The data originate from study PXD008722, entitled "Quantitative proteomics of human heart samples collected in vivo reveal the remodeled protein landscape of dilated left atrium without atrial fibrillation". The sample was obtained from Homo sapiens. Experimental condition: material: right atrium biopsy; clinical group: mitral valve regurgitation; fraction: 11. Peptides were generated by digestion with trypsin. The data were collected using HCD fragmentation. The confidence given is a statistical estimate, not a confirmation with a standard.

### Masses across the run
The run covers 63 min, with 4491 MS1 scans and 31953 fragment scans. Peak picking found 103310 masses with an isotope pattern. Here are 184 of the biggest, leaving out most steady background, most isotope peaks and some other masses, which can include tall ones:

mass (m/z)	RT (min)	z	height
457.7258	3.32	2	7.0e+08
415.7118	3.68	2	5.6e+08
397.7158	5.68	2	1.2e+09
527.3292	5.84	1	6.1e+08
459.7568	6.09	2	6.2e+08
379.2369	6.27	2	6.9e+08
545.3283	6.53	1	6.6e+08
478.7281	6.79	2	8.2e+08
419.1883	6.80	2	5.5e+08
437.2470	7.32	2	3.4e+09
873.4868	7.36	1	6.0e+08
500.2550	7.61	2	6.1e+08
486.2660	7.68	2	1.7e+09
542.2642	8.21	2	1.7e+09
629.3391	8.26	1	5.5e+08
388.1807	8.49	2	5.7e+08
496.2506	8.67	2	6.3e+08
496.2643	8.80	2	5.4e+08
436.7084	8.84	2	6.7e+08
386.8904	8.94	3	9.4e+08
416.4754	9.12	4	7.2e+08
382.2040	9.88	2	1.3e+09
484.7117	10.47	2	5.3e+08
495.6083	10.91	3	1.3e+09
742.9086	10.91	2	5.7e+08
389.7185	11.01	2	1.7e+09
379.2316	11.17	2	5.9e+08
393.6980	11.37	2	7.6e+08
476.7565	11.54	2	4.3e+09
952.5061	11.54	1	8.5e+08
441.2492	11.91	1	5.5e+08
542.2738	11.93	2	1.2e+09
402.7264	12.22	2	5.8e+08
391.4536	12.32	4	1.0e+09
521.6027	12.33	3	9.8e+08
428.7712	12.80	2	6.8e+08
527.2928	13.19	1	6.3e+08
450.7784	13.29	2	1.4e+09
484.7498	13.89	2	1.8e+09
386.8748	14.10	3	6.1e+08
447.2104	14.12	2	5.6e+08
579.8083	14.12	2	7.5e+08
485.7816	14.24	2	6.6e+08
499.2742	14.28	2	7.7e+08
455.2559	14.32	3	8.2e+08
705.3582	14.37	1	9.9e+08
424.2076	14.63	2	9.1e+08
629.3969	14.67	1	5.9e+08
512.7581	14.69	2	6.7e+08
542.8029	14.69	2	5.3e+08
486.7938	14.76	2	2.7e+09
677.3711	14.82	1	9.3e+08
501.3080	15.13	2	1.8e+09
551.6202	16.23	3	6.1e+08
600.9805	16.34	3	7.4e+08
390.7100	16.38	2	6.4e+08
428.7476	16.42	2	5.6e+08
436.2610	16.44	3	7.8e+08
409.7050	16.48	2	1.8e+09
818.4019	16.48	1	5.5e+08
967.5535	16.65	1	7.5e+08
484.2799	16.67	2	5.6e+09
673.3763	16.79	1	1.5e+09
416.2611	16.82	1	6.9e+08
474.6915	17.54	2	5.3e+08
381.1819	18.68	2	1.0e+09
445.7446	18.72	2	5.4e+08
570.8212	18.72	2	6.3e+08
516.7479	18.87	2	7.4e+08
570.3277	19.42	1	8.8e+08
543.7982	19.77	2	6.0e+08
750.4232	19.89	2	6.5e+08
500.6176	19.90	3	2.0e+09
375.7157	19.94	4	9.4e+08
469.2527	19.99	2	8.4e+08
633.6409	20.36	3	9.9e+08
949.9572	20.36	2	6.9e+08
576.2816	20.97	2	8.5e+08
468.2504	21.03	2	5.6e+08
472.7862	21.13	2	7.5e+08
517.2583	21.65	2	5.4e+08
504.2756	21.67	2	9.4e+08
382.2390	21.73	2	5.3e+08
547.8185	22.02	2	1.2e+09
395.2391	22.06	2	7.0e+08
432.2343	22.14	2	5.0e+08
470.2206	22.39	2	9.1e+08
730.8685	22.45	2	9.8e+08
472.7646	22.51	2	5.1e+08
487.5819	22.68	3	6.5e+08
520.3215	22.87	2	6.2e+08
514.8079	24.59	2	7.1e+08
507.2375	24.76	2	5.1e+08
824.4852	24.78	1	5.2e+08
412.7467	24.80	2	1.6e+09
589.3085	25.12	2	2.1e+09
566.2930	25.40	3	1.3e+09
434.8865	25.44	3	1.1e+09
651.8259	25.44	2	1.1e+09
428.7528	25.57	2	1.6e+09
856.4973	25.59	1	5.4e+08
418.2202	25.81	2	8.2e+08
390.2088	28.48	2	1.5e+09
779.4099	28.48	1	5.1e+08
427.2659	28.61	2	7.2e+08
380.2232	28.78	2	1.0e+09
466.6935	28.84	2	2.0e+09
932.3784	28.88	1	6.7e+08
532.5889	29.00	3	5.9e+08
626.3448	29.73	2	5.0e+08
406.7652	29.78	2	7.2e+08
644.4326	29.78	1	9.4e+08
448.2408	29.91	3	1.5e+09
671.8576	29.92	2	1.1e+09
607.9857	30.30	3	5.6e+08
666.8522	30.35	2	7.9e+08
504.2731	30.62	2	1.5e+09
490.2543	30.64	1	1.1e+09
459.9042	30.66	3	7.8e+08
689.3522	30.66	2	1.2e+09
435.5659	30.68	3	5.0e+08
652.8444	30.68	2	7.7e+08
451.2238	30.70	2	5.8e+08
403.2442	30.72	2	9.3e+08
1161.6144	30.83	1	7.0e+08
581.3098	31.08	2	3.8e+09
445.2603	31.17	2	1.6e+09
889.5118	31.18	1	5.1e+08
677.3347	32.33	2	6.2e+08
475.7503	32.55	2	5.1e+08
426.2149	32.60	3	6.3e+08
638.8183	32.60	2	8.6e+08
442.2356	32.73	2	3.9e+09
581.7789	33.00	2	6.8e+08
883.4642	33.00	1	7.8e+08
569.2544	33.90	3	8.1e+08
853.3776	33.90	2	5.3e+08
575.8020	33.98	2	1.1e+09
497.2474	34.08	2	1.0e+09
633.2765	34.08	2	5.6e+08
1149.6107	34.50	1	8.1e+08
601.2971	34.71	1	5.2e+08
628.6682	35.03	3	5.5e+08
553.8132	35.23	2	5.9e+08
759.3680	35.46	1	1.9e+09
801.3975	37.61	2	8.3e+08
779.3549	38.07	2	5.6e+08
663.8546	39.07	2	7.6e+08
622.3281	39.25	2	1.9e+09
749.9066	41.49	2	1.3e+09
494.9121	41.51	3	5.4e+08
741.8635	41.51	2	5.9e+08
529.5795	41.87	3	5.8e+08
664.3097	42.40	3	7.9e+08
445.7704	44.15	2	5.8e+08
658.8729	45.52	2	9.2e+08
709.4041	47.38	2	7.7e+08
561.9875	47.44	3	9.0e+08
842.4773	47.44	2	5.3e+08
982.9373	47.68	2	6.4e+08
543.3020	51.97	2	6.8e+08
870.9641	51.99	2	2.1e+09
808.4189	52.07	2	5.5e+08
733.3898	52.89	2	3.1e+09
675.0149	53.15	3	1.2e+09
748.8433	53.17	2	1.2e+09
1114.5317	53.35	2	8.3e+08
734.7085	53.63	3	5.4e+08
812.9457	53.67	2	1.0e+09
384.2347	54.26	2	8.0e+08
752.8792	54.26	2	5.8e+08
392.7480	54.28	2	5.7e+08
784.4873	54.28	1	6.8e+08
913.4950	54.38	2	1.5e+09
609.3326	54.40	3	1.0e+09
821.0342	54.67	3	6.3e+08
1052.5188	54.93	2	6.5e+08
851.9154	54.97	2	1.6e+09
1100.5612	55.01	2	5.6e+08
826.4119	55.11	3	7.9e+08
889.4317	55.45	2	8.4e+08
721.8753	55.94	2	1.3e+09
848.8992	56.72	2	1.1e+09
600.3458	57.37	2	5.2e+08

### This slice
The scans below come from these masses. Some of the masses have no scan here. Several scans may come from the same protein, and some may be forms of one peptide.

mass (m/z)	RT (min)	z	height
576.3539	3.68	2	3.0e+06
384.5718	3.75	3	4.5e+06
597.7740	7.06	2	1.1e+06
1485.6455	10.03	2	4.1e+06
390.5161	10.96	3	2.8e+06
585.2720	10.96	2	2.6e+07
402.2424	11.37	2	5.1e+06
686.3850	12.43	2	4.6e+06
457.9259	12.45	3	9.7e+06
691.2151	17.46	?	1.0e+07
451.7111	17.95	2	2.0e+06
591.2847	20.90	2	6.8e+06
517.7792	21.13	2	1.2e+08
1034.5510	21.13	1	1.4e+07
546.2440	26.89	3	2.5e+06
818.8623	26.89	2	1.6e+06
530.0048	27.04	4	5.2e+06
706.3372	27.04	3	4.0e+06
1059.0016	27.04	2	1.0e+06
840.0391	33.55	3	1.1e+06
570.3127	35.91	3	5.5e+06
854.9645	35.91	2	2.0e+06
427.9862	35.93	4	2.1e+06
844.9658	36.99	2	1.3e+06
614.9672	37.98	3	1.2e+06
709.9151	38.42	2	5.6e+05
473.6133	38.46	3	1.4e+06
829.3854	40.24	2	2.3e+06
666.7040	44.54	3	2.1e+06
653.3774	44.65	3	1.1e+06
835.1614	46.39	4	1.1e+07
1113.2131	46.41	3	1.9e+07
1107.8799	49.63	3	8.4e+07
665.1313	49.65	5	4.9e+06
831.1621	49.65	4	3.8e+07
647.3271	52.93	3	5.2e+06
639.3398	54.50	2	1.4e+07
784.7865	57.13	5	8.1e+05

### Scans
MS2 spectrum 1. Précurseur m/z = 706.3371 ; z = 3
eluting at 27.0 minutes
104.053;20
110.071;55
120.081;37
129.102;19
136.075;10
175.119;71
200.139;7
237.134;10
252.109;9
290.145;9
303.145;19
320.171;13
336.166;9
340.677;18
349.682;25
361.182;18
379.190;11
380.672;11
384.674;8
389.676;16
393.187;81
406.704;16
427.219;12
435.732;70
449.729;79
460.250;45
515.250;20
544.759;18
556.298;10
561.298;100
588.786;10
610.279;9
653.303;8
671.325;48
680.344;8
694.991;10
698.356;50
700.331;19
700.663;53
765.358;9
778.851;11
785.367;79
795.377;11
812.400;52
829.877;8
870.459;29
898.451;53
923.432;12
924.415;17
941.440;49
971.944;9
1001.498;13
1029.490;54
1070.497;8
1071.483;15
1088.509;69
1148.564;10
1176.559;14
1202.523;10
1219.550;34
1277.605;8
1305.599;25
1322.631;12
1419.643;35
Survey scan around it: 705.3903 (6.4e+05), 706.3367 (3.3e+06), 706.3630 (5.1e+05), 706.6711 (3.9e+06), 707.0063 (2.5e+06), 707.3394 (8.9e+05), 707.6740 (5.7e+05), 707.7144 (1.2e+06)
Peak labels: {"y1+ +R": 175.119, "y2+ +D": 290.145, "y3+ +A": 361.182, "y4+ +V": 460.250, "y5+ +T": 561.298, "y6+ +H": 698.356, "y6++": 349.682, "y7+ +N": 812.400, "y7++": 406.704, "y8+ +E": 941.440, "y9+ +F": 1088.509, "y9++": 544.759, "y10+ +M": 1219.550, "y10++": 610.279, "b2+ +YR": 320.171, "b4+ +HV": 556.298, "b5+ +D": 671.325, "b5++": 336.166, "b6+ +N": 785.367, "b6++": 393.187, "b7+ +I": 898.451, "b7++": 449.729, "b8+ +M": 1029.490, "b8++": 515.250, "b9+ +F": 1176.559, "b9++": 588.786, "b10+ +E": 1305.599, "b10++": 653.303, "b11+ +N": 1419.643, "b12++ +H": 778.851, "b16++": 971.944, "y6-H2O+": 680.344, "y6-H2O++": 340.677, "y7-NH3+": 795.377, "y8-H2O+": 923.432, "y8-NH3+": 924.415, "y9-H2O+": 1070.497, "y9-NH3+": 1071.483, "y10-NH3+": 1202.523, "b2-NH3+": 303.145, "b6-NH3++": 384.674, "a7+": 870.459, "a8+": 1001.498, "a9+": 1148.564, "a10+": 1277.605, "p-H2O+++": 700.331, "p-NH3+++": 700.663, "internal HV": 237.134, "internal NH": 252.109, "M immonium": 104.053, "H immonium": 110.071, "F immonium": 120.081, "Y immonium": 136.075}
Possible identities:
- YRHVDNIMFENHTVADR | 99%
From: Nuclear protein localization protein 4 homolog (NPLOC4, Q8TAT6)

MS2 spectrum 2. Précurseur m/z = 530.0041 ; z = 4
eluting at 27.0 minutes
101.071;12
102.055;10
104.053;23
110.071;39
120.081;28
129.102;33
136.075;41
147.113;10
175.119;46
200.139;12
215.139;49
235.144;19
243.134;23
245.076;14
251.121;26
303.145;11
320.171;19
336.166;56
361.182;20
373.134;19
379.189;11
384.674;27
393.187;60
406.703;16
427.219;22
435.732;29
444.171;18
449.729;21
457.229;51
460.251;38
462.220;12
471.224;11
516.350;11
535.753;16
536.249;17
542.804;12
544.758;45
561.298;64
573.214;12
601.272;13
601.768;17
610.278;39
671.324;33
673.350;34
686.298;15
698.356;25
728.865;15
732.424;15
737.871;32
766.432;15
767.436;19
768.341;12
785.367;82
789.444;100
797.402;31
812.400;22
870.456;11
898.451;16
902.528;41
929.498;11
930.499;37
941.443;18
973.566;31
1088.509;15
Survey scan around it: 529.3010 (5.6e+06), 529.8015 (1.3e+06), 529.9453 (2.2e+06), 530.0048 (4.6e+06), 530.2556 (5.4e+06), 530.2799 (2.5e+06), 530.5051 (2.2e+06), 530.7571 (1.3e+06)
Same neutral mass as scan 1, in a different charge state and at about the same time. Shared peaks include that scan's y5+, y6+, y7+, y7++, y8+, y9+, y9++ and y10++.
Peak labels: {"y1+ +R": 175.119, "y3+ +AD": 361.182, "y4+ +V": 460.251, "y5+ +T": 561.298, "y6+ +H": 698.356, "y7+ +N": 812.400, "y7++": 406.703, "y8+ +E": 941.443, "y8++": 471.224, "y9+ +F": 1088.509, "y9++": 544.758, "y10++ +M": 610.278, "b2+ +YR": 320.171, "b3+ +H": 457.229, "b5+ +VD": 671.324, "b5++": 336.166, "b6+ +N": 785.367, "b6++": 393.187, "b7+ +I": 898.451, "b7++": 449.729, "y8-H2O++": 462.220, "y9-H2O++": 535.753, "y9-NH3++": 536.249, "y10-H2O++": 601.272, "y10-NH3++": 601.768, "b2-NH3+": 303.145, "b6-NH3+": 768.341, "b6-NH3++": 384.674, "a7+": 870.456, "E immonium": 102.055, "M immonium": 104.053, "H immonium": 110.071, "F immonium": 120.081, "Y immonium": 136.075}
Possible identities:
- YRHVDNIMFENHTVADR | 99%
From: Nuclear protein localization protein 4 homolog (NPLOC4, Q8TAT6)

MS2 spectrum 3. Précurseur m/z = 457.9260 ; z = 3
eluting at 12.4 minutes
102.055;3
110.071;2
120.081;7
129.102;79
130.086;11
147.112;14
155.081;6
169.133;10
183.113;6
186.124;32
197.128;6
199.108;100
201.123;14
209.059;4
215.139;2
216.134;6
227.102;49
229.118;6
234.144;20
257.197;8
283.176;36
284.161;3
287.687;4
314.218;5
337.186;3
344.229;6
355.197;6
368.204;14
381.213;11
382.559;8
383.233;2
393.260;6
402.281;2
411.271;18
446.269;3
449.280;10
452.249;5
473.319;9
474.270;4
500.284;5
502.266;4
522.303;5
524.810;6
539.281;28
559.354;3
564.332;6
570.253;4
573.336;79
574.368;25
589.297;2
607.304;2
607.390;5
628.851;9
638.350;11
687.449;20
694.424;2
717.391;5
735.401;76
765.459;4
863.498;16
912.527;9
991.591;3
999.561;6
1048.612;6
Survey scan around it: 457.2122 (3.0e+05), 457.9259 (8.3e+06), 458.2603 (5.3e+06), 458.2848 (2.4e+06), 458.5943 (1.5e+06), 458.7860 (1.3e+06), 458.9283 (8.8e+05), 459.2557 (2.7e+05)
Peak labels: {"y1+ +K": 147.112, "y2+ +S": 234.144, "y3+ +F": 381.213, "y4+ +A": 452.249, "y5+ +S": 539.281, "y6+ +V": 638.350, "y7+ +P": 735.401, "y7++": 368.204, "y8+ +K": 863.498, "y9+ +K": 991.591, "y10+ +G": 1048.612, "y10++": 524.810, "y11++ +P": 573.336, "y11+++": 382.559, "b2+ +PE": 227.102, "y1-H2O+": 129.102, "y1-NH3+": 130.086, "y2-H2O+": 216.134, "y11-H2O++": 564.332, "y12-H2O++": 628.851, "b7-NH3+": 717.391, "a2+": 199.108, "internal PG": 155.081, "internal PV-CO": 169.133, "internal GK": 186.124, "internal PV": 197.128, "internal KK": 257.197, "internal PGK": 283.176, "internal PVS": 284.161, "internal GKK": 314.218, "internal PVSA": 355.197, "internal PGKK": 411.271, "internal PVSAF": 502.266, "internal PVSAFS": 589.297, "internal PGKKPV": 607.390, "E immonium": 102.055, "F immonium": 120.081}
Possible identities:
- PEPGKKPVSAFSK | 99%
From: Myosin-binding protein C, cardiac-type (MYBPC3, Q14896)
Further peaks fit a co-eluting peptide: EVITAVRK/2 at m/z 458.28, with b2+ 229.118, y3+ 402.281, y4+ 473.319, y5+ 574.368, y6+ 687.449

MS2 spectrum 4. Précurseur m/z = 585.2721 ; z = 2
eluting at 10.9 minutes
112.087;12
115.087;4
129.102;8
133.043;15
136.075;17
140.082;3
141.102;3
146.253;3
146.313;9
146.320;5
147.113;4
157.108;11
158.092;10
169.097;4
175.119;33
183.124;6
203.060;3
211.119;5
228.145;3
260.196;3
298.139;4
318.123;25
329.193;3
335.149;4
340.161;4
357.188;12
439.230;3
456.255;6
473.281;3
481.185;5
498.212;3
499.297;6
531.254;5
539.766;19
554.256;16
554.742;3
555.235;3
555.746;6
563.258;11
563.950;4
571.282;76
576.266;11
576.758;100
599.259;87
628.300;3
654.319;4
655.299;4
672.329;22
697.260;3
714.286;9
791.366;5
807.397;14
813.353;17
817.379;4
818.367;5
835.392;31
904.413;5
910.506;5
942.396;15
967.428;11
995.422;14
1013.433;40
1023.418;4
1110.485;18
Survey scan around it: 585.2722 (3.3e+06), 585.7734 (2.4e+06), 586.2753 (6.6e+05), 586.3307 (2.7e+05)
Peak labels: {"y1+ +R": 175.119, "y2+ +C(cam)": 335.149, "y3+ +Y": 498.212, "y4+ +T": 599.259, "y5+ +D": 714.286, "y6+ +V": 813.353, "y7+ +E": 942.396, "y8+ +A": 1013.433, "b2+ +RA": 228.145, "b3+ +E": 357.188, "b4+ +V": 456.255, "b5+ +D": 571.282, "b6+ +T": 672.329, "b7+ +Y": 835.392, "b8+ +C(cam)": 995.422, "y1-H2O+": 157.108, "y1-NH3+": 158.092, "y2-NH3+": 318.123, "y3-NH3+": 481.185, "y5-NH3+": 697.260, "b2-NH3+": 211.119, "b3-NH3+": 340.161, "b4-NH3+": 439.230, "b5-NH3+": 554.256, "b6-H2O+": 654.319, "b6-NH3+": 655.299, "b7-H2O+": 817.379, "b7-NH3+": 818.367, "a3+": 329.193, "a7+": 807.397, "a8+": 967.428, "p-H2O++": 576.266, "p-NH3++": 576.758, "R-NH3 immonium": 112.087, "C(cam) immonium": 133.043, "Y immonium": 136.075}
Possible identities:
- RAEVDTYC(cam)R | 99%
From: HLA class II histocompatibility antigen, DR beta 4 chain (HLA-DRB4, P13762)

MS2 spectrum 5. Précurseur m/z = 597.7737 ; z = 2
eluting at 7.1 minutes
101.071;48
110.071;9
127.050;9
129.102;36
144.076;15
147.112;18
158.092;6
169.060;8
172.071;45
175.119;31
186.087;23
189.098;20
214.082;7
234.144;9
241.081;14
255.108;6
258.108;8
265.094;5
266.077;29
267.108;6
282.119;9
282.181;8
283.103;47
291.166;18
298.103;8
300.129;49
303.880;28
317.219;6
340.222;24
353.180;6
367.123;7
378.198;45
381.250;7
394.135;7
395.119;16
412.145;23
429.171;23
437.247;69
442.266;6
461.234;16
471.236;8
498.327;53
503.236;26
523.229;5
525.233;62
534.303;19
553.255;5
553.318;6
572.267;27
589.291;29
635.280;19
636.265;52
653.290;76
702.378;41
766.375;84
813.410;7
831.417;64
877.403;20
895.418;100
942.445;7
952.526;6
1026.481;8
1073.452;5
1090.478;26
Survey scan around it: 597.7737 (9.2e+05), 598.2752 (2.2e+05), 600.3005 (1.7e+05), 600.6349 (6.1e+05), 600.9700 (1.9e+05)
Peak labels: {"y1+ +K": 147.112, "y2+ +S": 234.144, "y3+ +G": 291.166, "y4+ +S": 378.198, "y5+ +M(ox)": 525.233, "y6+ +Q": 653.290, "y7+ +I": 766.375, "y8+ +E": 895.418, "b2+ +NG": 172.071, "b3+ +Q": 300.129, "b4+ +E": 429.171, "y1-H2O+": 129.102, "y5-CH4SO+": 461.234, "y6-CH4SO+": 589.291, "y6-H2O+": 635.280, "y6-NH3+": 636.265, "y7-CH4SO+": 702.378, "y8-CH4SO+": 831.417, "y8-H2O+": 877.403, "y9-H2O++": 503.236, "b3-H2O+": 282.119, "b3-NH3+": 283.103, "b4-NH3+": 412.145, "a2+": 144.076, "internal GQ-CO": 158.092, "internal GQ": 186.087, "internal QE": 258.108, "Q immonium": 101.071}
Possible identities:
- NGQEIQM(ox)SGSK | 99%
From: Myosin-binding protein C, cardiac-type (MYBPC3, Q14896)

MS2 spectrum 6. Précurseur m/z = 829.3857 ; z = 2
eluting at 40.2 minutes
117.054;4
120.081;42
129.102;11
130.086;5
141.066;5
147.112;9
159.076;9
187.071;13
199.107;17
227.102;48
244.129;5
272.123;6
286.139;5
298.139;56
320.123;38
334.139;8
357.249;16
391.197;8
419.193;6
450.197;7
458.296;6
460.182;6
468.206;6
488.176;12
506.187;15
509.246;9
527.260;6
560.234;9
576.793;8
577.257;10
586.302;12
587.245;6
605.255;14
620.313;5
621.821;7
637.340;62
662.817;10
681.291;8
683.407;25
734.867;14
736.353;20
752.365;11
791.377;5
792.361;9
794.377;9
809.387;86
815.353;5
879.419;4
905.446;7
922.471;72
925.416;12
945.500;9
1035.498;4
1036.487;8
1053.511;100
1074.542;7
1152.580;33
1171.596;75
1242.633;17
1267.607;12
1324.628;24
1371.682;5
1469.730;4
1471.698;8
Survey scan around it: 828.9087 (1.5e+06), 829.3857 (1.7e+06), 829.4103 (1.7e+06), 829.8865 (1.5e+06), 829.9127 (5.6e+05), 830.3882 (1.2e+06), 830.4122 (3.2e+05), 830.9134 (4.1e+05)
Peak labels: {"y1+ +K": 147.112, "y5+": 637.340, "y6+ +D": 752.365, "y7+ +G": 809.387, "y8+ +L": 922.471, "y9+ +M": 1053.511, "y9++": 527.260, "y10+ +V": 1152.580, "y10++": 576.793, "y11+ +D": 1267.607, "y12+ +G": 1324.628, "y12++": 662.817, "y13+ +F": 1471.698, "y13++": 736.353, "b2+ +GE": 187.071, "b3+ +F": 334.139, "b5+ +GD": 506.187, "b6+ +V": 605.255, "y1-H2O+": 129.102, "y1-NH3+": 130.086, "y2-NH3+": 244.129, "y5-NH3+": 620.313, "y7-H2O+": 791.377, "y7-NH3+": 792.361, "y8-NH3+": 905.446, "y9-H2O+": 1035.498, "y9-NH3+": 1036.487, "b5-H2O+": 488.176, "b6-H2O+": 587.245, "a2+": 159.076, "a6+": 577.257, "internal GDV": 272.123, "internal FGD": 320.123, "internal FGDV": 419.193, "F immonium": 120.081}
Possible identities:
- GEFGDVMLGDYRGNK | 99%
From: Tyrosine-protein kinase CSK (CSK, P41240)
Further peaks fit a co-eluting peptide: STPEAPEDFPQTPLK/2 at m/z 828.91, with b3+ 286.139, y3+ 357.249, y4+ 458.296, y6+ 683.407, y8+ 945.500, y9+ 1074.542, y10+ 1171.596, y11+ 1242.633, y12+ 1371.682

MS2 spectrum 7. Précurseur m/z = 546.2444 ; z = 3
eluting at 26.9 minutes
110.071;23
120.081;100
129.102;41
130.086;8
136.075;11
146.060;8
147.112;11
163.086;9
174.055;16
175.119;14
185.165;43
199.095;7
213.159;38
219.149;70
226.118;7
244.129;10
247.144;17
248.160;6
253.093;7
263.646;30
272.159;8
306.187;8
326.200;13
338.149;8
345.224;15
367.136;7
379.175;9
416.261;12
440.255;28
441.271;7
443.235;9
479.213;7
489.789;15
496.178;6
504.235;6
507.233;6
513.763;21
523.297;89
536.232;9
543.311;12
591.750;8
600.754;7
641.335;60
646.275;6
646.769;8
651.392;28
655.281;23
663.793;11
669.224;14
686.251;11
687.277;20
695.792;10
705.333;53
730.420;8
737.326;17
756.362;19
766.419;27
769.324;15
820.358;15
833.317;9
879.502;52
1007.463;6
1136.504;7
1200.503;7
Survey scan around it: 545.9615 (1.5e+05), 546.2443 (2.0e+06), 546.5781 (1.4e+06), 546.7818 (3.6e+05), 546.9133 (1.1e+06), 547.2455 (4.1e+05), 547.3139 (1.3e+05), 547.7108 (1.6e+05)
Peak labels: {"y1+ +R": 175.119, "y3+ +GM(ox)": 379.175, "y4+ +Q": 507.233, "y6+ +PT": 705.333, "y7+ +D": 820.358, "y8++ +H": 479.213, "y9++ +N": 536.232, "y10+ +E": 1200.503, "y10++": 600.754, "y11++ +W(kyn)": 695.792, "y12++ +F": 769.324, "b2+ +VF": 247.144, "y4-CH4SO+": 443.235, "y6-CH4SO+": 641.335, "y7-CH4SO+": 756.362, "y9-CH4SO+": 1007.463, "y9-CH4SO++": 504.235, "y10-CH4SO+": 1136.504, "y10-H2O++": 591.750, "y11-CH4SO++": 663.793, "y11-NH3++": 687.277, "y12-CH4SO++": 737.326, "a2+": 219.149, "internal NHD": 367.136, "internal ENHD": 496.178, "H immonium": 110.071, "F immonium": 120.081}
Possible identities:
- VFW(kyn)ENHDPTQGM(ox)R | 90%
From: Mitochondrial peptide methionine sulfoxide reductase (MSRA, Q9UJ68)

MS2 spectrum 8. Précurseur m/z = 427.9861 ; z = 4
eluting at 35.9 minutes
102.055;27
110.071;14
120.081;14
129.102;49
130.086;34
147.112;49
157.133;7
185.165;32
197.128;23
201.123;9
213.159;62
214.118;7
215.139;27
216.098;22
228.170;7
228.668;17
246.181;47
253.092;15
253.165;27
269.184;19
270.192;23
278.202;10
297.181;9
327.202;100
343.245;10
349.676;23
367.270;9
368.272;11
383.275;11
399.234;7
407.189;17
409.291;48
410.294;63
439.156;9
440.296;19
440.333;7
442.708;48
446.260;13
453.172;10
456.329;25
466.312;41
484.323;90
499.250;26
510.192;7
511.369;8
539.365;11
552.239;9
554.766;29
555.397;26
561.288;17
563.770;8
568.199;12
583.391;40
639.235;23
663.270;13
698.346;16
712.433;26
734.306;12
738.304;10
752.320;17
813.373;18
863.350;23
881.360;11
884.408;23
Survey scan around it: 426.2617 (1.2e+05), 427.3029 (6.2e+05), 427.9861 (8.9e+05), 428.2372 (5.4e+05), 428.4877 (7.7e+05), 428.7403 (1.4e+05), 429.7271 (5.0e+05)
Peak labels: {"y1+ +K": 147.112, "y2+ +V": 246.181, "y4+ +AE": 446.260, "y5+ +D": 561.288, "y6+ +H": 698.346, "y6++": 349.676, "y7+ +D": 813.373, "y7++": 407.189, "y8+ +A": 884.408, "y8++": 442.708, "y9++ +L": 499.250, "y10++ +E": 563.770, "b2+ +IR": 270.192, "b3+ +L": 383.275, "b4+ +T": 484.323, "b5+ +V": 583.391, "b6+ +E": 712.433, "y1-H2O+": 129.102, "y1-NH3+": 130.086, "y2-H2O+": 228.170, "y10-H2O++": 554.766, "b2-NH3+": 253.165, "b4-H2O+": 466.312, "a4+": 456.329, "a5+": 555.397, "internal LT-H2O": 197.128, "internal TV": 201.123, "internal LT": 215.139, "internal DH": 253.092, "internal ADHD": 439.156, "internal HDAE": 453.172, "E immonium": 102.055, "H immonium": 110.071}
Possible identities:
- IRLTVELADHDAEVK | 99%
From: Myosin-binding protein C, cardiac-type (MYBPC3, Q14896)

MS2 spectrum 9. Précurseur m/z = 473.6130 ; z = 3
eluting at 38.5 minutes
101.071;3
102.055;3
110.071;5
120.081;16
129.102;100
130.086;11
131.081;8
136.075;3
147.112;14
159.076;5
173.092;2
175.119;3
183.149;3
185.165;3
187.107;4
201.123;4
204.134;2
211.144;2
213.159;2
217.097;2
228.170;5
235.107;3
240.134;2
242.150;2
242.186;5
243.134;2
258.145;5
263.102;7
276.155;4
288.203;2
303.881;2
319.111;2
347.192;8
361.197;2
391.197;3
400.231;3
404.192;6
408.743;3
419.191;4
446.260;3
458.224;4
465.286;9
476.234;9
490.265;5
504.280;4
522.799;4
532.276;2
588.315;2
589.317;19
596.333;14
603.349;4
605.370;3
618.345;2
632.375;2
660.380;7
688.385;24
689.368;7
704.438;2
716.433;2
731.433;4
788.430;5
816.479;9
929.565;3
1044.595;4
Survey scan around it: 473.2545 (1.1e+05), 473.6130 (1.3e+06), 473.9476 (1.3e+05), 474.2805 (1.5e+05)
Peak labels: {"y1+ +K": 147.112, "y2+ +E": 276.155, "y3+ +A": 347.192, "y4+ +E": 476.234, "y5+ +I": 589.317, "y6+ +V": 688.385, "y7+ +K": 816.479, "y7++": 408.743, "y8+ +L": 929.565, "y8++": 465.286, "y9+ +D": 1044.595, "y9++": 522.799, "y10++ +F": 596.333, "y11++ +K": 660.380, "b2+ +VK": 228.170, "b4+ +FD": 490.265, "b5+ +L": 603.349, "y1-H2O+": 129.102, "y1-NH3+": 130.086, "y2-H2O+": 258.145, "y4-H2O+": 458.224, "y7-NH3++": 400.231, "b2-NH3+": 211.144, "internal VI-CO": 185.165, "internal VI": 213.159, "internal FD-CO": 235.107, "internal LK": 242.186, "internal IE": 243.134, "internal FD": 263.102, "internal KFD": 391.197, "internal KFDL": 504.280, "E immonium": 102.055, "F immonium": 120.081}
Possible identities:
- VKFDLKVIEAEK | 99%
From: Myosin-binding protein C, cardiac-type (MYBPC3, Q14896)

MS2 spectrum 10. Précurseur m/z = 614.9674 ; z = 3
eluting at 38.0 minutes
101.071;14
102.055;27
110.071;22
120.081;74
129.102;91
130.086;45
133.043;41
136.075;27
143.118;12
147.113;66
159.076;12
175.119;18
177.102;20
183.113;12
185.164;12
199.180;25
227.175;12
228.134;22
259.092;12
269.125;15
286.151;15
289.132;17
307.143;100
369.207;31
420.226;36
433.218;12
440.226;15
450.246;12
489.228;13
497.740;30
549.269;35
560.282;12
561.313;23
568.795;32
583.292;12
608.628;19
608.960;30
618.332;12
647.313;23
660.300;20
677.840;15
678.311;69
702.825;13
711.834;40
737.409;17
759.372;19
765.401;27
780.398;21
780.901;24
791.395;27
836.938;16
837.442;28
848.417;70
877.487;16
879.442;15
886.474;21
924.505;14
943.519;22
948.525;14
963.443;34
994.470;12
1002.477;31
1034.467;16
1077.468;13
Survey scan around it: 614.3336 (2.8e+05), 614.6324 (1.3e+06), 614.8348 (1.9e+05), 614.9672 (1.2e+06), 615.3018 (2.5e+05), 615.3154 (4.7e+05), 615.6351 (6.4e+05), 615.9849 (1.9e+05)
Peak labels: {"y1+ +K": 147.113, "y2+ +C(cam)": 307.143, "y3+ +L": 420.226, "y4+ +E": 549.269, "y5+ +E": 678.311, "y6+ +L": 791.395, "y7+ +G": 848.417, "y8+ +D": 963.443, "b2+ +ER": 286.151, "b3+ +F": 433.218, "b4+ +K": 561.313, "b5+ +G": 618.332, "b6+ +F": 765.401, "b7+ +N": 879.442, "b7++": 440.226, "b8+ +D": 994.470, "b8++": 497.740, "b11++ +GLE": 647.313, "b12++ +E": 711.834, "y1-H2O+": 129.102, "y1-NH3+": 130.086, "y2-H2O+": 289.132, "y5-H2O+": 660.300, "b2-NH3+": 269.125, "b8-NH3++": 489.228, "b9-NH3+": 1034.467, "b12-H2O++": 702.825, "b13-H2O++": 759.372, "a1+": 102.055, "a6+": 737.409, "p-H2O+++": 608.628, "p-NH3+++": 608.960, "internal EE": 259.092, "F immonium": 120.081, "C(cam) immonium": 133.043}
Possible identities:
- ERFKGFNDGLEELC(cam)K picked at isotope +1 | 99%
From: Exocyst complex component 7 (EXOC7, Q9UPT5)

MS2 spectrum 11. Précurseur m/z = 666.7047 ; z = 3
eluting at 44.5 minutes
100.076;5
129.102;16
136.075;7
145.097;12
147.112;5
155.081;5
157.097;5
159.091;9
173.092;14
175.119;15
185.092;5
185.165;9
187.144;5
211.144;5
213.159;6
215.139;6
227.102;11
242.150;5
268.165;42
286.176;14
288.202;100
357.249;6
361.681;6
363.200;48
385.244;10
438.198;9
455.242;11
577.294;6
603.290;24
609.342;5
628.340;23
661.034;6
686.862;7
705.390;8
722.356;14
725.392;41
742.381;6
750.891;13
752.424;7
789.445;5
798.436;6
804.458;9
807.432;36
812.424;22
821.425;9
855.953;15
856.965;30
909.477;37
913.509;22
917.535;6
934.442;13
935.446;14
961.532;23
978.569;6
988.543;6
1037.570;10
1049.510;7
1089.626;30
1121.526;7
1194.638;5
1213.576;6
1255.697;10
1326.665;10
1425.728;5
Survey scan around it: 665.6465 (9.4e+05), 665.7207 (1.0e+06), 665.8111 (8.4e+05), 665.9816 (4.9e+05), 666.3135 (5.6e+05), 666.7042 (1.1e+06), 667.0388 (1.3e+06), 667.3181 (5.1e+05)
Peak labels: {"y1+ +R": 175.119, "y2+ +L": 288.202, "y5+ +PQD": 628.340, "y6+ +P": 725.392, "y6++": 363.200, "y7+ +S": 812.424, "y8+ +P": 909.477, "y8++": 455.242, "y9+ +K": 1037.570, "y12++ +VVD(na)": 686.862, "y13++ +Q": 750.891, "y14++ +L": 807.432, "y15++ +V": 856.965, "y16++ +L": 913.509, "y16+++": 609.342, "b2+ +AT": 173.092, "b3+ +L": 286.176, "b4+ +V": 385.244, "b9+": 961.532, "b10+ +K": 1089.626, "b15++": 798.436, "b16++ +D": 855.953, "y13-NH3++": 742.381, "b2-H2O+": 155.081, "b3-H2O+": 268.165, "b12-H2O+": 1255.697, "a2+": 145.097, "a4+": 357.249, "internal PS-CO": 157.097, "internal PS": 185.092, "internal LV-CO": 185.165, "internal TL-CO": 187.144, "internal LV": 213.159, "internal TL": 215.139, "internal LQ": 242.150, "internal PPQD": 438.198}
Possible identities:
- ATLVLQVVDKPSPPQDLR and a sodium ion in place of a proton (+21.982 Da), position not fixed by the fragments | 90%
From: Myosin-binding protein C, cardiac-type (MYBPC3, Q14896)

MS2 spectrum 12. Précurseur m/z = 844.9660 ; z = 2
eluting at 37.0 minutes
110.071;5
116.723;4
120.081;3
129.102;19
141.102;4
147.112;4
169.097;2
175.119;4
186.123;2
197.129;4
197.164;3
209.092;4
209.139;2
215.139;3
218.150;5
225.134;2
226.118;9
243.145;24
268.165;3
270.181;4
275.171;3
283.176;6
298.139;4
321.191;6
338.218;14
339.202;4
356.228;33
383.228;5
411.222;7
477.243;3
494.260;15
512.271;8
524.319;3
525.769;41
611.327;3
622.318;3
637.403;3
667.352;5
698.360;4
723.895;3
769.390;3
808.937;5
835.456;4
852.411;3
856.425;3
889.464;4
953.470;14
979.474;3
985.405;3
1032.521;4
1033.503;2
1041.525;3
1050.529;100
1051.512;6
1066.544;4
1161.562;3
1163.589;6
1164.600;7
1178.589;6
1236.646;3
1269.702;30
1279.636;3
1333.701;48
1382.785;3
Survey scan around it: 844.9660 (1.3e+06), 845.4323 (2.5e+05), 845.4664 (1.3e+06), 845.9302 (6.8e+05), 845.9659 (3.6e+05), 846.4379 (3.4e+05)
Peak labels: {"y1+ +K": 147.112, "y2+ +A": 218.150, "y3+ +G": 275.171, "y8+": 852.411, "y10+ +IT": 1066.544, "y12+ +GL": 1236.646, "y13+ +P": 1333.701, "y13++": 667.352, "y14++ +L": 723.895, "b2+ +NK": 243.145, "b3+ +L": 356.228, "y1-H2O+": 129.102, "y9-CH4SO+": 889.464, "y13-CH4SO+": 1269.702, "y14-CH4SO+": 1382.785, "b2-H2O+": 225.134, "b2-NH3+": 226.118, "b3-H2O+": 338.218, "b3-NH3+": 339.202, "internal LPG": 268.165}
Possible identities:
- NKLPGLITSM(ox)ETIGAK | 99%
From: Exocyst complex component 7 (EXOC7, Q9UPT5)

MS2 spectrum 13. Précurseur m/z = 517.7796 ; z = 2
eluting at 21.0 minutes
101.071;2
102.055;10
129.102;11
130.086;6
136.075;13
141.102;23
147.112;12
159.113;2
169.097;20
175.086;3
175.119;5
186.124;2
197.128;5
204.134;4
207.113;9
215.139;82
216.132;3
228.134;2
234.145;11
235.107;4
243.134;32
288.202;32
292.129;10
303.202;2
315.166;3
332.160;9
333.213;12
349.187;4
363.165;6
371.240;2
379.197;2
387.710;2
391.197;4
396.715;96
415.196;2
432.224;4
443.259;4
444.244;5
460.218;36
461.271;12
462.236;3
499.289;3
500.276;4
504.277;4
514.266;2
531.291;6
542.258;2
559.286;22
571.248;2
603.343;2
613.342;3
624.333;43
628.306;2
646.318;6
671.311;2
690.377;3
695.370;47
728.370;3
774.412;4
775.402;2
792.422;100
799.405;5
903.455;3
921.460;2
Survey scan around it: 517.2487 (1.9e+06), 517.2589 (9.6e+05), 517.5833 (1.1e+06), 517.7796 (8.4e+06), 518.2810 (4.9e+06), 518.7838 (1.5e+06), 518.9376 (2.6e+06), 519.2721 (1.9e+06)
Peak labels: {"y1+ +K": 147.112, "y2+ +S": 234.145, "y3+ +V": 333.213, "y4+ +Q": 461.271, "y5+ +Y": 624.333, "y6+ +A": 695.370, "y7+ +P": 792.422, "y7++": 396.715, "y8+ +E": 921.460, "b2+ +LE": 243.134, "y1-H2O+": 129.102, "y1-NH3+": 130.086, "y2-H2O+": 216.132, "y4-H2O+": 443.259, "y4-NH3+": 444.244, "y7-H2O+": 774.412, "y7-NH3+": 775.402, "y7-H2O++": 387.710, "y8-H2O+": 903.455, "a2+": 215.139, "internal PA-CO": 141.102, "internal PA": 169.097, "internal AY-CO": 207.113, "internal QV": 228.134, "internal AY": 235.107, "internal YQ": 292.129, "internal QVS": 315.166, "internal PAY": 332.160, "internal AYQ": 363.165, "internal YQV": 391.197, "internal PAYQ": 460.218, "internal AYQV": 462.236, "internal PAYQV": 559.286, "internal PAYQVS": 646.318, "Q immonium": 101.071, "E immonium": 102.055, "Y immonium": 136.075}
Possible identities:
- LEPAYQVSK | 99%
From: Myosin-binding protein C, cardiac-type (MYBPC3, Q14896)

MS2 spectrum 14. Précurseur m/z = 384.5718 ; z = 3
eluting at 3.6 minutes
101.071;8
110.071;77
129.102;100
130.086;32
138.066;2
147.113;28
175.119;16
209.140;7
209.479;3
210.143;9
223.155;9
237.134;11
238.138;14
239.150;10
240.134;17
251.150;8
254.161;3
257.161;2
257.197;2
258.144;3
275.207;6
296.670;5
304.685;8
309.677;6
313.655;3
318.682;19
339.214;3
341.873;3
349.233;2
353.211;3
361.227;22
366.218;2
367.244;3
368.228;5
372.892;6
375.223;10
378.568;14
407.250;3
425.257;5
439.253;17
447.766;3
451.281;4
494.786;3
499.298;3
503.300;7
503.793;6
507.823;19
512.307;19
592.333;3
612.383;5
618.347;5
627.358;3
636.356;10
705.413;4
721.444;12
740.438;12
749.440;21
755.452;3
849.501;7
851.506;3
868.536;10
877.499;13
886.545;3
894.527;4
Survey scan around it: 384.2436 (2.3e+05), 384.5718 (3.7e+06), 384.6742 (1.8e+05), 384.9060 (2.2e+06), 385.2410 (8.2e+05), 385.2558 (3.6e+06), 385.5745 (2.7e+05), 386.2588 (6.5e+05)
Peak labels: {"y1+ +K": 147.113, "y2+ +K": 275.207, "y7++": 451.281, "y8++ +L": 507.823, "b2+ +HL": 251.150, "b3+ +R": 407.250, "b5+ +QT": 636.356, "b5++": 318.682, "b6+ +I": 749.440, "b6++": 375.223, "b7+ +Q": 877.499, "b7++": 439.253, "b8++ +K": 503.300, "y1-H2O+": 129.102, "y1-NH3+": 130.086, "y2-H2O+": 257.197, "b5-H2O+": 618.347, "b5-H2O++": 309.677, "b6-H2O++": 366.218, "b8-NH3++": 494.786, "a2+": 223.155, "a6+": 721.444, "a7+": 849.501, "p-H2O+++": 378.568, "internal QK": 257.161, "internal LRQT": 499.298, "Q immonium": 101.071, "H immonium": 110.071}
Possible identities:
- HLRQTIQKK | 99%
From: Myosin-binding protein C, cardiac-type (MYBPC3, Q14896)

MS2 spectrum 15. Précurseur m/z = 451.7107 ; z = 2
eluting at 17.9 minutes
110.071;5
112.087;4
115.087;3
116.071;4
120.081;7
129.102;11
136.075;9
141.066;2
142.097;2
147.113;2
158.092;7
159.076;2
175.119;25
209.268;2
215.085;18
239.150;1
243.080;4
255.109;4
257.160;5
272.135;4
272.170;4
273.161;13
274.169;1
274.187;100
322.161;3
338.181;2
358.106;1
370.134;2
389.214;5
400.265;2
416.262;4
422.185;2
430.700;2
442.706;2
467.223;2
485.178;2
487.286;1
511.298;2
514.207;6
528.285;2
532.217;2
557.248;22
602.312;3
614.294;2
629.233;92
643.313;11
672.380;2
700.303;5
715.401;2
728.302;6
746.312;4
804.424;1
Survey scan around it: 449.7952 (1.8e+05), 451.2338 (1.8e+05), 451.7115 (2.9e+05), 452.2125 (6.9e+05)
Peak labels: {"y1+ +R": 175.119, "y2+ +V": 274.187, "y3+ +D": 389.214, "y4++ +R": 273.161, "b2+ +C(pyrocam)V": 243.080, "b3+ +D": 358.106, "b4+ +R": 514.207, "b5+ +D": 629.233, "b6+ +V": 728.302, "y1-NH3+": 158.092, "y2-NH3+": 257.160, "y4-NH3+": 528.285, "y5-NH3+": 643.313, "y5-NH3++": 322.161, "a2+": 215.085, "a6+": 700.303, "p-H2O++": 442.706, "internal DR": 272.135, "R-NH3 immonium": 112.087}
Possible identities:
- C(pyrocam)VDRDVR | 75%
From: Cold shock domain-containing protein E1 (CSDE1, O75534), if the peptide is right

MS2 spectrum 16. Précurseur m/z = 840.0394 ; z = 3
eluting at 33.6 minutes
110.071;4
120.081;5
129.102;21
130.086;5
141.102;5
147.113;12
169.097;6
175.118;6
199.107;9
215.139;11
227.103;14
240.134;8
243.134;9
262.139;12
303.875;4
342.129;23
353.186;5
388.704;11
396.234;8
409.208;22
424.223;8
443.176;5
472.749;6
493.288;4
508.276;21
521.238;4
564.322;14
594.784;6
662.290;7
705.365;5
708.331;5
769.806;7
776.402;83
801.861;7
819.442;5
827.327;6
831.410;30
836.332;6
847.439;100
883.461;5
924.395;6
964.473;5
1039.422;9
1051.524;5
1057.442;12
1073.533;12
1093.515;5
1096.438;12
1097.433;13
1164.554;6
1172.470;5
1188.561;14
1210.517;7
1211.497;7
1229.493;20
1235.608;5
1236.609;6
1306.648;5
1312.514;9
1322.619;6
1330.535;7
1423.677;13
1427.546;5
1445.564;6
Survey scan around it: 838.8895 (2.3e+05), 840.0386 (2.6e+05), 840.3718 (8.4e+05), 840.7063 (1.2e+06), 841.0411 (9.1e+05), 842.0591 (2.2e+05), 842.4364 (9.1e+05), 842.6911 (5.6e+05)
Peak labels: {"y1+ +K": 147.113, "y2+ +D": 262.139, "y3+ +F": 409.208, "y4+ +V": 508.276, "y8+": 1057.442, "y9+ +D": 1172.470, "y10+ +G": 1229.493, "y11+ +T": 1330.535, "y12+ +D": 1445.564, "y14++ +PE": 836.332, "b2+ +AP": 169.097, "b3+ +A": 240.134, "b4+ +R": 396.234, "b5+ +P": 493.288, "b6+ +A": 564.322, "b8+ +PD": 776.402, "b8++": 388.704, "b9+ +A": 847.439, "b9++": 424.223, "b10++ +P": 472.749, "b11+ +E": 1073.533, "b12+ +D": 1188.561, "b12++": 594.784, "y1-H2O+": 129.102, "y1-NH3+": 130.086, "y5-H2O+": 708.331, "y12-H2O+": 1427.546, "y14-H2O++": 827.327, "a2+": 141.102, "a9+": 819.442, "internal PE-CO": 199.107, "internal PE": 227.103, "internal PED": 342.129, "internal PEDT": 443.176, "F immonium": 120.081}
Possible identities:
- APARPAPDAPEDTGDSDEW(diox)VFDK | 85%
From: Myosin-binding protein C, cardiac-type (MYBPC3, Q14896)

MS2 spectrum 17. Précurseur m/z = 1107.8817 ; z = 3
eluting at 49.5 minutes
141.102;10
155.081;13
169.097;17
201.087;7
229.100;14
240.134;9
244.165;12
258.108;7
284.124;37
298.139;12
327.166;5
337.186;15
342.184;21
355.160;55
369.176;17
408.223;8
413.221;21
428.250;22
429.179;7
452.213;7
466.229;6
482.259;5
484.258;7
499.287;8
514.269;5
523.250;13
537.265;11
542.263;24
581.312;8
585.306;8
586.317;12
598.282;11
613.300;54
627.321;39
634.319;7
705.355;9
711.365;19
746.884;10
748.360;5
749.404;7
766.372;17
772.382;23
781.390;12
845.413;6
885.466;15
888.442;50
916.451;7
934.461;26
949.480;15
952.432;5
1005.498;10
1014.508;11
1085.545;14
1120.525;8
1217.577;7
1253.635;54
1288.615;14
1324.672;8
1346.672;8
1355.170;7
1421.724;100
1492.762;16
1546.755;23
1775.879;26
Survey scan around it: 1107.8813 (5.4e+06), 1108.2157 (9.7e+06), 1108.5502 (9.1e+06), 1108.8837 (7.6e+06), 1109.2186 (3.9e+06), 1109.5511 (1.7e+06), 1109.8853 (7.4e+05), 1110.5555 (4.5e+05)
Peak labels: {"y2+ +PK": 244.165, "y4+ +PS": 428.250, "y5+ +A": 499.287, "y6+ +S": 586.317, "y8+ +GE": 772.382, "y9+ +L": 885.466, "y10+ +E": 1014.508, "y11+ +A": 1085.545, "y13+ +PA": 1253.635, "y13++": 627.321, "y14+ +A": 1324.672, "y15+ +P": 1421.724, "y15++": 711.365, "y16+ +A": 1492.762, "y16++": 746.884, "y19+ +PGE": 1775.879, "y19++": 888.442, "y30++": 1355.170, "b2+ +AE": 201.087, "b3+ +P": 298.139, "b4+ +M": 429.179, "b5+ +L": 542.263, "b6+ +A": 613.300, "b8+ +PA": 781.390, "b10+ +PA": 949.480, "b17+": 1546.755, "y5-NH3+": 482.259, "a5+": 514.269, "a6+": 585.306, "internal AP-CO": 141.102, "internal PG": 155.081, "internal AP": 169.097, "internal PM": 229.100, "internal APA": 240.134, "internal GEA": 258.108, "internal PGE": 284.124, "internal TGAP": 327.166, "internal APAP": 337.186, "internal PML": 342.184, "internal APGE": 355.160, "internal APAE": 369.176, "internal PAPAA": 408.223, "internal PMLA": 413.221, "internal PGEAP": 452.213, "internal PAPAE": 466.229, "internal PGEAPA": 523.250, "internal PAPAEA": 537.265, "internal PMLAPA": 581.312}
Possible identities:
- AEPMLAPAPAPAEATGAPGEAPAPAAELGESAPSPK | 99%
From: Myosin-binding protein C, cardiac-type (MYBPC3, Q14896)

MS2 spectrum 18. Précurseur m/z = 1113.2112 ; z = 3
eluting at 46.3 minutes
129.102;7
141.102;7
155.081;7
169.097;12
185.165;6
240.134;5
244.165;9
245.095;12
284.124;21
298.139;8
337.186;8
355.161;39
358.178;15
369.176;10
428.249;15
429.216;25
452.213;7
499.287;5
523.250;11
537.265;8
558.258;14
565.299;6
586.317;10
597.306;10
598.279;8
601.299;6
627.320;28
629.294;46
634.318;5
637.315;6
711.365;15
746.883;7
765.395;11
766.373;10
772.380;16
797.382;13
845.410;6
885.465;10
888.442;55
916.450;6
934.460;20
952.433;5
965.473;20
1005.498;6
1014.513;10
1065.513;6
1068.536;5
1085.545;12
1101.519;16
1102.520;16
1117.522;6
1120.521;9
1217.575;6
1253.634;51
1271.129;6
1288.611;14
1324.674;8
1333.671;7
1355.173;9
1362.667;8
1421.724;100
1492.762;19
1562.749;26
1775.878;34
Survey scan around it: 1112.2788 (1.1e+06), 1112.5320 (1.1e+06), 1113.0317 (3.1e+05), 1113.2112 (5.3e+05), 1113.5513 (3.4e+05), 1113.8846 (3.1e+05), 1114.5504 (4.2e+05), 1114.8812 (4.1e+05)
Relative to scan 17, this peptide measures about 15.99 Da heavier. Recurring here: that scan's y14+, y15+, y15++, y16+, y16++, y19+, y19++ and y30++. Shifted by that mass: scan 17's b5+ to 558.258, b6+ to 629.294, b8+ to 797.382, b10+ to 965.473, b17+ to 1562.749.
Peak labels: {"y2+ +PK": 244.165, "y4+ +PS": 428.249, "y5+ +A": 499.287, "y6+ +S": 586.317, "y8+ +GE": 772.380, "y9+ +L": 885.465, "y10+ +E": 1014.513, "y11+ +A": 1085.545, "y13+ +PA": 1253.634, "y13++": 627.320, "y14+ +A": 1324.674, "y15+ +P": 1421.724, "y15++": 711.365, "y16+ +A": 1492.762, "y16++": 746.883, "y19+ +PGE": 1775.878, "y19++": 888.442, "y28++": 1271.129, "y30++ +PA": 1355.173, "b3+ +AEP": 298.139, "b5+ +M(ox)L": 558.258, "b6+ +A": 629.294, "b8+ +PA": 797.382, "b10+ +PA": 965.473, "b17+": 1562.749, "y1-H2O+": 129.102, "b6-CH4SO+": 565.299, "a6+": 601.299, "internal AP-CO": 141.102, "internal PG": 155.081, "internal AP": 169.097, "internal APA": 240.134, "internal PM(ox)": 245.095, "internal PGE": 284.124, "internal APAP": 337.186, "internal APGE": 355.161, "internal PM(ox)L": 358.178, "internal APAE": 369.176, "internal PM(ox)LA": 429.216, "internal PGEAP": 452.213, "internal PGEAPA": 523.250, "internal PAPAEA": 537.265, "internal PM(ox)LAPA": 597.306}
Possible identities:
- AEPM(ox)LAPAPAPAEATGAPGEAPAPAAELGESAPSPK | 99%
From: Myosin-binding protein C, cardiac-type (MYBPC3, Q14896)

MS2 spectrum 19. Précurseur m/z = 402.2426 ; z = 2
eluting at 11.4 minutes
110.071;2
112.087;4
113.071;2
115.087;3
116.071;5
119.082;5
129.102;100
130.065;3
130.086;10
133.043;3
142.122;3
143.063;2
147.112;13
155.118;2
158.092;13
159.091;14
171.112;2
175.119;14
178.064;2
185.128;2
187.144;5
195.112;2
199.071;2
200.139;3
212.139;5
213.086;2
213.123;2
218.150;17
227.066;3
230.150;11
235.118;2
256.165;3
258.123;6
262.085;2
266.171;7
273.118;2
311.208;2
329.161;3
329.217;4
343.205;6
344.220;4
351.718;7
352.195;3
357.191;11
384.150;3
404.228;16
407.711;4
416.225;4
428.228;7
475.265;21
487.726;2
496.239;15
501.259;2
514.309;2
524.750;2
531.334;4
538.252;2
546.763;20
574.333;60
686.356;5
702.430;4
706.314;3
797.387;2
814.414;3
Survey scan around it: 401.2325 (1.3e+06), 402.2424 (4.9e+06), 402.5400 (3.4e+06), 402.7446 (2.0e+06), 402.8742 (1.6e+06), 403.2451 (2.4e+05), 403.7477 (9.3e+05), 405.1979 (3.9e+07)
Peak labels: {"y1+ +K": 147.112, "y2+ +A": 218.150, "y3+ +W": 404.228, "y4+ +A": 475.265, "y5+ +V": 574.333, "y6+ +K": 702.430, "y6++": 351.718, "b2+ +TK": 230.150, "b3+ +V": 329.217, "y1-H2O+": 129.102, "y1-NH3+": 130.086, "y2-H2O+": 200.139, "y6-NH3++": 343.205, "b2-H2O+": 212.139, "b2-NH3+": 213.123, "b3-H2O+": 311.208, "internal AWA": 329.161, "internal VAW": 357.191, "internal VAWA": 428.228, "W immonium": 159.091}
Possible identities:
- TKVAWAK | 99%
From: Mitogen-activated protein kinase 3 (MAPK3, P27361)

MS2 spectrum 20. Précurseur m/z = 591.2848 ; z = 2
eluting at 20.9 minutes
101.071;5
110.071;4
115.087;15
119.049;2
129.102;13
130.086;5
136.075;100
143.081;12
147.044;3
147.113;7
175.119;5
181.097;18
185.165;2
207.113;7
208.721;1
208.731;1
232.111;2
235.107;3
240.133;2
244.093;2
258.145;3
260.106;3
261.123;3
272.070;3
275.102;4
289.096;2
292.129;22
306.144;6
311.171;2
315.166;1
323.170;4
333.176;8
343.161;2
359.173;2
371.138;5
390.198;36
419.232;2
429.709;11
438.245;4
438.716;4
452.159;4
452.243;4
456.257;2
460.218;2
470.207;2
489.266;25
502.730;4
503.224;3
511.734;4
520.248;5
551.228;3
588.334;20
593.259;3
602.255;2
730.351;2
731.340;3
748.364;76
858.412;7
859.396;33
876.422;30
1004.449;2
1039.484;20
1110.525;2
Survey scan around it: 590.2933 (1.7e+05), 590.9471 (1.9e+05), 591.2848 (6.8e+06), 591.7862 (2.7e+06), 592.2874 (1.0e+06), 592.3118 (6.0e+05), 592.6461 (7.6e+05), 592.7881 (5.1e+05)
Peak labels: {"y1+ +K": 147.113, "y3+ +GE": 333.176, "y4+ +G": 390.198, "y5+ +V": 489.266, "y6+ +V": 588.334, "y7+ +C(cam)": 748.364, "y8+ +Q": 876.422, "y8++": 438.716, "y9+ +Y": 1039.484, "y9++": 520.248, "y10+ +A": 1110.525, "b2+ +AA": 143.081, "b3+ +Y": 306.144, "y1-H2O+": 129.102, "y1-NH3+": 130.086, "y2-H2O+": 258.145, "y3-H2O+": 315.166, "y7-H2O+": 730.351, "y7-NH3+": 731.340, "y8-H2O+": 858.412, "y8-NH3+": 859.396, "y8-H2O++": 429.709, "y9-NH3++": 511.734, "a2+": 115.087, "internal AY-CO": 207.113, "internal C(cam)V-CO": 232.111, "internal AY": 235.107, "internal GGE": 244.093, "internal C(cam)V": 260.106, "internal QC(cam)": 289.096, "internal YQ": 292.129, "internal VGGE": 343.161, "internal C(cam)VV": 359.173, "internal YQC(cam)": 452.159, "internal YQC(cam)V": 551.228, "Q immonium": 101.071, "Y immonium": 136.075}
Possible identities:
- AAYQC(cam)VVGGEK | 99%
From: Myosin-binding protein C, cardiac-type (MYBPC3, Q14896)

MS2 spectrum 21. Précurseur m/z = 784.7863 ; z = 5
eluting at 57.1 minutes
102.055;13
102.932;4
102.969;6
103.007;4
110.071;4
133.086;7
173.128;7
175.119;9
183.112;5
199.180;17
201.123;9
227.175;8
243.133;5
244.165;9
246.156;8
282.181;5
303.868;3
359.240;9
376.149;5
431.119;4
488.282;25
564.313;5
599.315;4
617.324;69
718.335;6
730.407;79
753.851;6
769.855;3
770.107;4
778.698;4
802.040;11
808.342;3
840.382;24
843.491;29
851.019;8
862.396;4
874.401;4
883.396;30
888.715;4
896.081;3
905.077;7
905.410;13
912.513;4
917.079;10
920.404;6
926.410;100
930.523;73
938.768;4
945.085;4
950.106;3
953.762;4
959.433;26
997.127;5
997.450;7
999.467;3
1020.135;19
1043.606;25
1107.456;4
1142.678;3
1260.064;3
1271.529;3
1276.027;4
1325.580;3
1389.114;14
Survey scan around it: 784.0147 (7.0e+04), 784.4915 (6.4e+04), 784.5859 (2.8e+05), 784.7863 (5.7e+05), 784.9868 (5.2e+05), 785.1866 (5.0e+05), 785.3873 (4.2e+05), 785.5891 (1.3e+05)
Peak labels: {"y1+ +R": 175.119, "y2+ +A": 246.156, "y3+ +L": 359.240, "y4+ +E": 488.282, "y5+ +E": 617.324, "y6+ +L": 730.407, "y7+ +L": 843.491, "y8+ +S": 930.523, "y9+ +L": 1043.606, "y10+ +V": 1142.678, "b2+ +LL": 227.175, "b5+ +AEH": 564.313, "b14++": 718.335, "b15++ +A": 753.851, "b23+++": 802.040, "b24++ +D": 1260.064, "b24+++": 840.382, "b25+++ +E": 883.396, "b26++ +E": 1389.114, "b26+++": 926.410, "b27+++ +V": 959.433, "b28+++ +L": 997.127, "y5-H2O+": 599.315, "y8-H2O+": 912.513, "a2+": 199.180, "internal SL-CO": 173.128, "internal SL-H2O": 183.112, "internal SL": 201.123, "internal LE": 243.133, "E immonium": 102.055, "H immonium": 110.071}
Possible identities:
- LLAEHGGGM(ox)DSLTHAGQRPC(cam)DLADEEVLSLLEELAR picked at isotope +1 | 98%
From: Protein phosphatase 1 regulatory subunit 12C (PPP1R12C, Q9BZL4)

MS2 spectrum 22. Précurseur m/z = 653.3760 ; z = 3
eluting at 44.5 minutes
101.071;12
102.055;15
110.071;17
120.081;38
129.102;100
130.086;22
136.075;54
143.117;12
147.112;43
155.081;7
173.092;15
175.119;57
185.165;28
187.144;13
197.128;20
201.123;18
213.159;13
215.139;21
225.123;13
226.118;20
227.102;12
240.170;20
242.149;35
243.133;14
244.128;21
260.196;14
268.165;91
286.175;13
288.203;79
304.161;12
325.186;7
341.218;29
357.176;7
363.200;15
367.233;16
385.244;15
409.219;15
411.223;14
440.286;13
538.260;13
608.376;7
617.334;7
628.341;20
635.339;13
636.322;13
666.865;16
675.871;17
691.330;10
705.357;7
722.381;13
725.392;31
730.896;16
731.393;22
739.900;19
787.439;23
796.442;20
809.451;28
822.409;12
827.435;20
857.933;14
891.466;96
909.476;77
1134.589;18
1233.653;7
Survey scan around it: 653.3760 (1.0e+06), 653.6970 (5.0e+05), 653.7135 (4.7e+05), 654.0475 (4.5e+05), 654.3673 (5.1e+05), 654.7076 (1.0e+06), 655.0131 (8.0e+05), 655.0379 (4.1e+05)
Peak labels: -
Possible identities: unassigned

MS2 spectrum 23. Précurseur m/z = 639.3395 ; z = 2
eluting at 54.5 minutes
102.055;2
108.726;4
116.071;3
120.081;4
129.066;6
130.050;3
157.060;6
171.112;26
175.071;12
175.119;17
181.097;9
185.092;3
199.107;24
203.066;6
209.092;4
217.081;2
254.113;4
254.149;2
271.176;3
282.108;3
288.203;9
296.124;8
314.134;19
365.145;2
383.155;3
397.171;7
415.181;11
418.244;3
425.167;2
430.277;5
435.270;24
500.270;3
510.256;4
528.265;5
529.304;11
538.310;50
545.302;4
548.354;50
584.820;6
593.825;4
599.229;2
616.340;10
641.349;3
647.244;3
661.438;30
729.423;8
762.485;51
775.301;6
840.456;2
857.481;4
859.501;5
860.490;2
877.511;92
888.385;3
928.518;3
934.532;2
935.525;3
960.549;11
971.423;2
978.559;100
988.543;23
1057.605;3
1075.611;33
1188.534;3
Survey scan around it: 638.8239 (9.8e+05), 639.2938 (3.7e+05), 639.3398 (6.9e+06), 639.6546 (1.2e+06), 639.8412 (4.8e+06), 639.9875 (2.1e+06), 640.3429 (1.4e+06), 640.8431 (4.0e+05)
Peak labels: {"y1+ +R": 175.119, "y2+ +I": 288.203, "y3+ +F": 435.270, "y4+ +L": 548.354, "y5+ +I": 661.438, "y6+ +T": 762.485, "y7+ +D": 877.511, "y8+ +T": 978.559, "y9+ +P": 1075.611, "y9++": 538.310, "b2+ +N(deam)S": 203.066, "y2-NH3+": 271.176, "y3-NH3+": 418.244, "y7-H2O+": 859.501, "y7-NH3+": 860.490, "y8-H2O+": 960.549, "y9-H2O+": 1057.605, "y9-H2O++": 529.304, "b3-H2O+": 282.108, "b4-H2O+": 383.155, "b6-H2O+": 599.229, "a2+": 175.071, "internal PT-CO": 171.112, "internal PT-H2O": 181.097, "internal SP": 185.092, "internal PT": 199.107, "internal TD": 217.081, "internal PTD-H2O": 296.124, "internal PTD": 314.134, "internal PTDT": 415.181, "internal PTDTI": 528.265, "internal PTDTIL": 641.349, "F immonium": 120.081}
Possible identities:
- N(deam)SPTDTILFIR | 98%
From: Myosin-binding protein C, cardiac-type (MYBPC3, Q14896)

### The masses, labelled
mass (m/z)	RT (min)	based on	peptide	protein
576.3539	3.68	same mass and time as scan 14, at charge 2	HLRQTIQKK	MYBPC3
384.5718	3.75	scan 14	HLRQTIQKK	MYBPC3
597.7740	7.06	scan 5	NGQEIQM(ox)SGSK	MYBPC3
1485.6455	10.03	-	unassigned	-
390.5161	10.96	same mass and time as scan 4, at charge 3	RAEVDTYC(cam)R	HLA-DRB4
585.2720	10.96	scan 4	RAEVDTYC(cam)R	HLA-DRB4
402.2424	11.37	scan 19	TKVAWAK	MAPK3
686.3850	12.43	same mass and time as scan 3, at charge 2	PEPGKKPVSAFSK	MYBPC3
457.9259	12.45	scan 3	PEPGKKPVSAFSK	MYBPC3
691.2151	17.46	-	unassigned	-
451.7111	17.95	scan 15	C(pyrocam)VDRDVR (uncertain)	CSDE1, if the peptide is right
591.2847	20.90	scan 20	AAYQC(cam)VVGGEK	MYBPC3
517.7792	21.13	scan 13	LEPAYQVSK	MYBPC3
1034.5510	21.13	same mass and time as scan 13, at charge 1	LEPAYQVSK	MYBPC3
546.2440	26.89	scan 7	VFW(kyn)ENHDPTQGM(ox)R	MSRA
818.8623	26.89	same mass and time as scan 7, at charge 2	VFW(kyn)ENHDPTQGM(ox)R	MSRA
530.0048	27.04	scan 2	YRHVDNIMFENHTVADR	NPLOC4
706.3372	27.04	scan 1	YRHVDNIMFENHTVADR	NPLOC4
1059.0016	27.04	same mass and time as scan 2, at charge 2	YRHVDNIMFENHTVADR	NPLOC4
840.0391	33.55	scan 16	APARPAPDAPEDTGDSDEW(diox)VFDK	MYBPC3
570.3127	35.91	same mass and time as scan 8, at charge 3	IRLTVELADHDAEVK	MYBPC3
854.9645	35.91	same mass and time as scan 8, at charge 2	IRLTVELADHDAEVK	MYBPC3
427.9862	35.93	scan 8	IRLTVELADHDAEVK	MYBPC3
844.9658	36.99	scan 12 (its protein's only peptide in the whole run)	NKLPGLITSM(ox)ETIGAK	EXOC7 (rests on one peptide)
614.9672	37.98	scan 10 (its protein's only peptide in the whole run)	ERFKGFNDGLEELC(cam)K picked at isotope +1	EXOC7 (rests on one peptide)
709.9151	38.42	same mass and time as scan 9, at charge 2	VKFDLKVIEAEK	MYBPC3
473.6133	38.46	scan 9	VKFDLKVIEAEK	MYBPC3
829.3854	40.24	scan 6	GEFGDVMLGDYRGNK	CSK
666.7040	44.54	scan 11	ATLVLQVVDKPSPPQDLR plus a sodium ion in place of a proton (+21.982 Da), site not determined	MYBPC3
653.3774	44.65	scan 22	unassigned	-
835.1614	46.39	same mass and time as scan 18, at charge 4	AEPM(ox)LAPAPAPAEATGAPGEAPAPAAELGESAPSPK	MYBPC3
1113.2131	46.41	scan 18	AEPM(ox)LAPAPAPAEATGAPGEAPAPAAELGESAPSPK	MYBPC3
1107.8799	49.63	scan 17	AEPMLAPAPAPAEATGAPGEAPAPAAELGESAPSPK	MYBPC3
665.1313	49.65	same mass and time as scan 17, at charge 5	AEPMLAPAPAPAEATGAPGEAPAPAAELGESAPSPK	MYBPC3
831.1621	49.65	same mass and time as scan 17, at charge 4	AEPMLAPAPAPAEATGAPGEAPAPAAELGESAPSPK	MYBPC3
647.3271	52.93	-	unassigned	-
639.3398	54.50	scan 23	N(deam)SPTDTILFIR	MYBPC3
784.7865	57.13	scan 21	LLAEHGGGM(ox)DSLTHAGQRPC(cam)DLADEEVLSLLEELAR picked at isotope +1	PPP1R12C

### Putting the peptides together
- Scans 3, 5, 8, 9, 11, 13, 14, 16, 17, 18, 20 and 23: 11 peptides of Myosin-binding protein C, cardiac-type (MYBPC3, Q14896). These scans cover residues 2-14, 88-135, 369-377, 381-395, 399-409, 432-442, 693-715, 978-986, 1023-1033 and 1056-1073 of its 1274 residues.
- Scans 10 and 12: 2 peptides of Exocyst complex component 7 (EXOC7, Q9UPT5). These scans cover residues 459-474 and 654-668 of its 735 residues.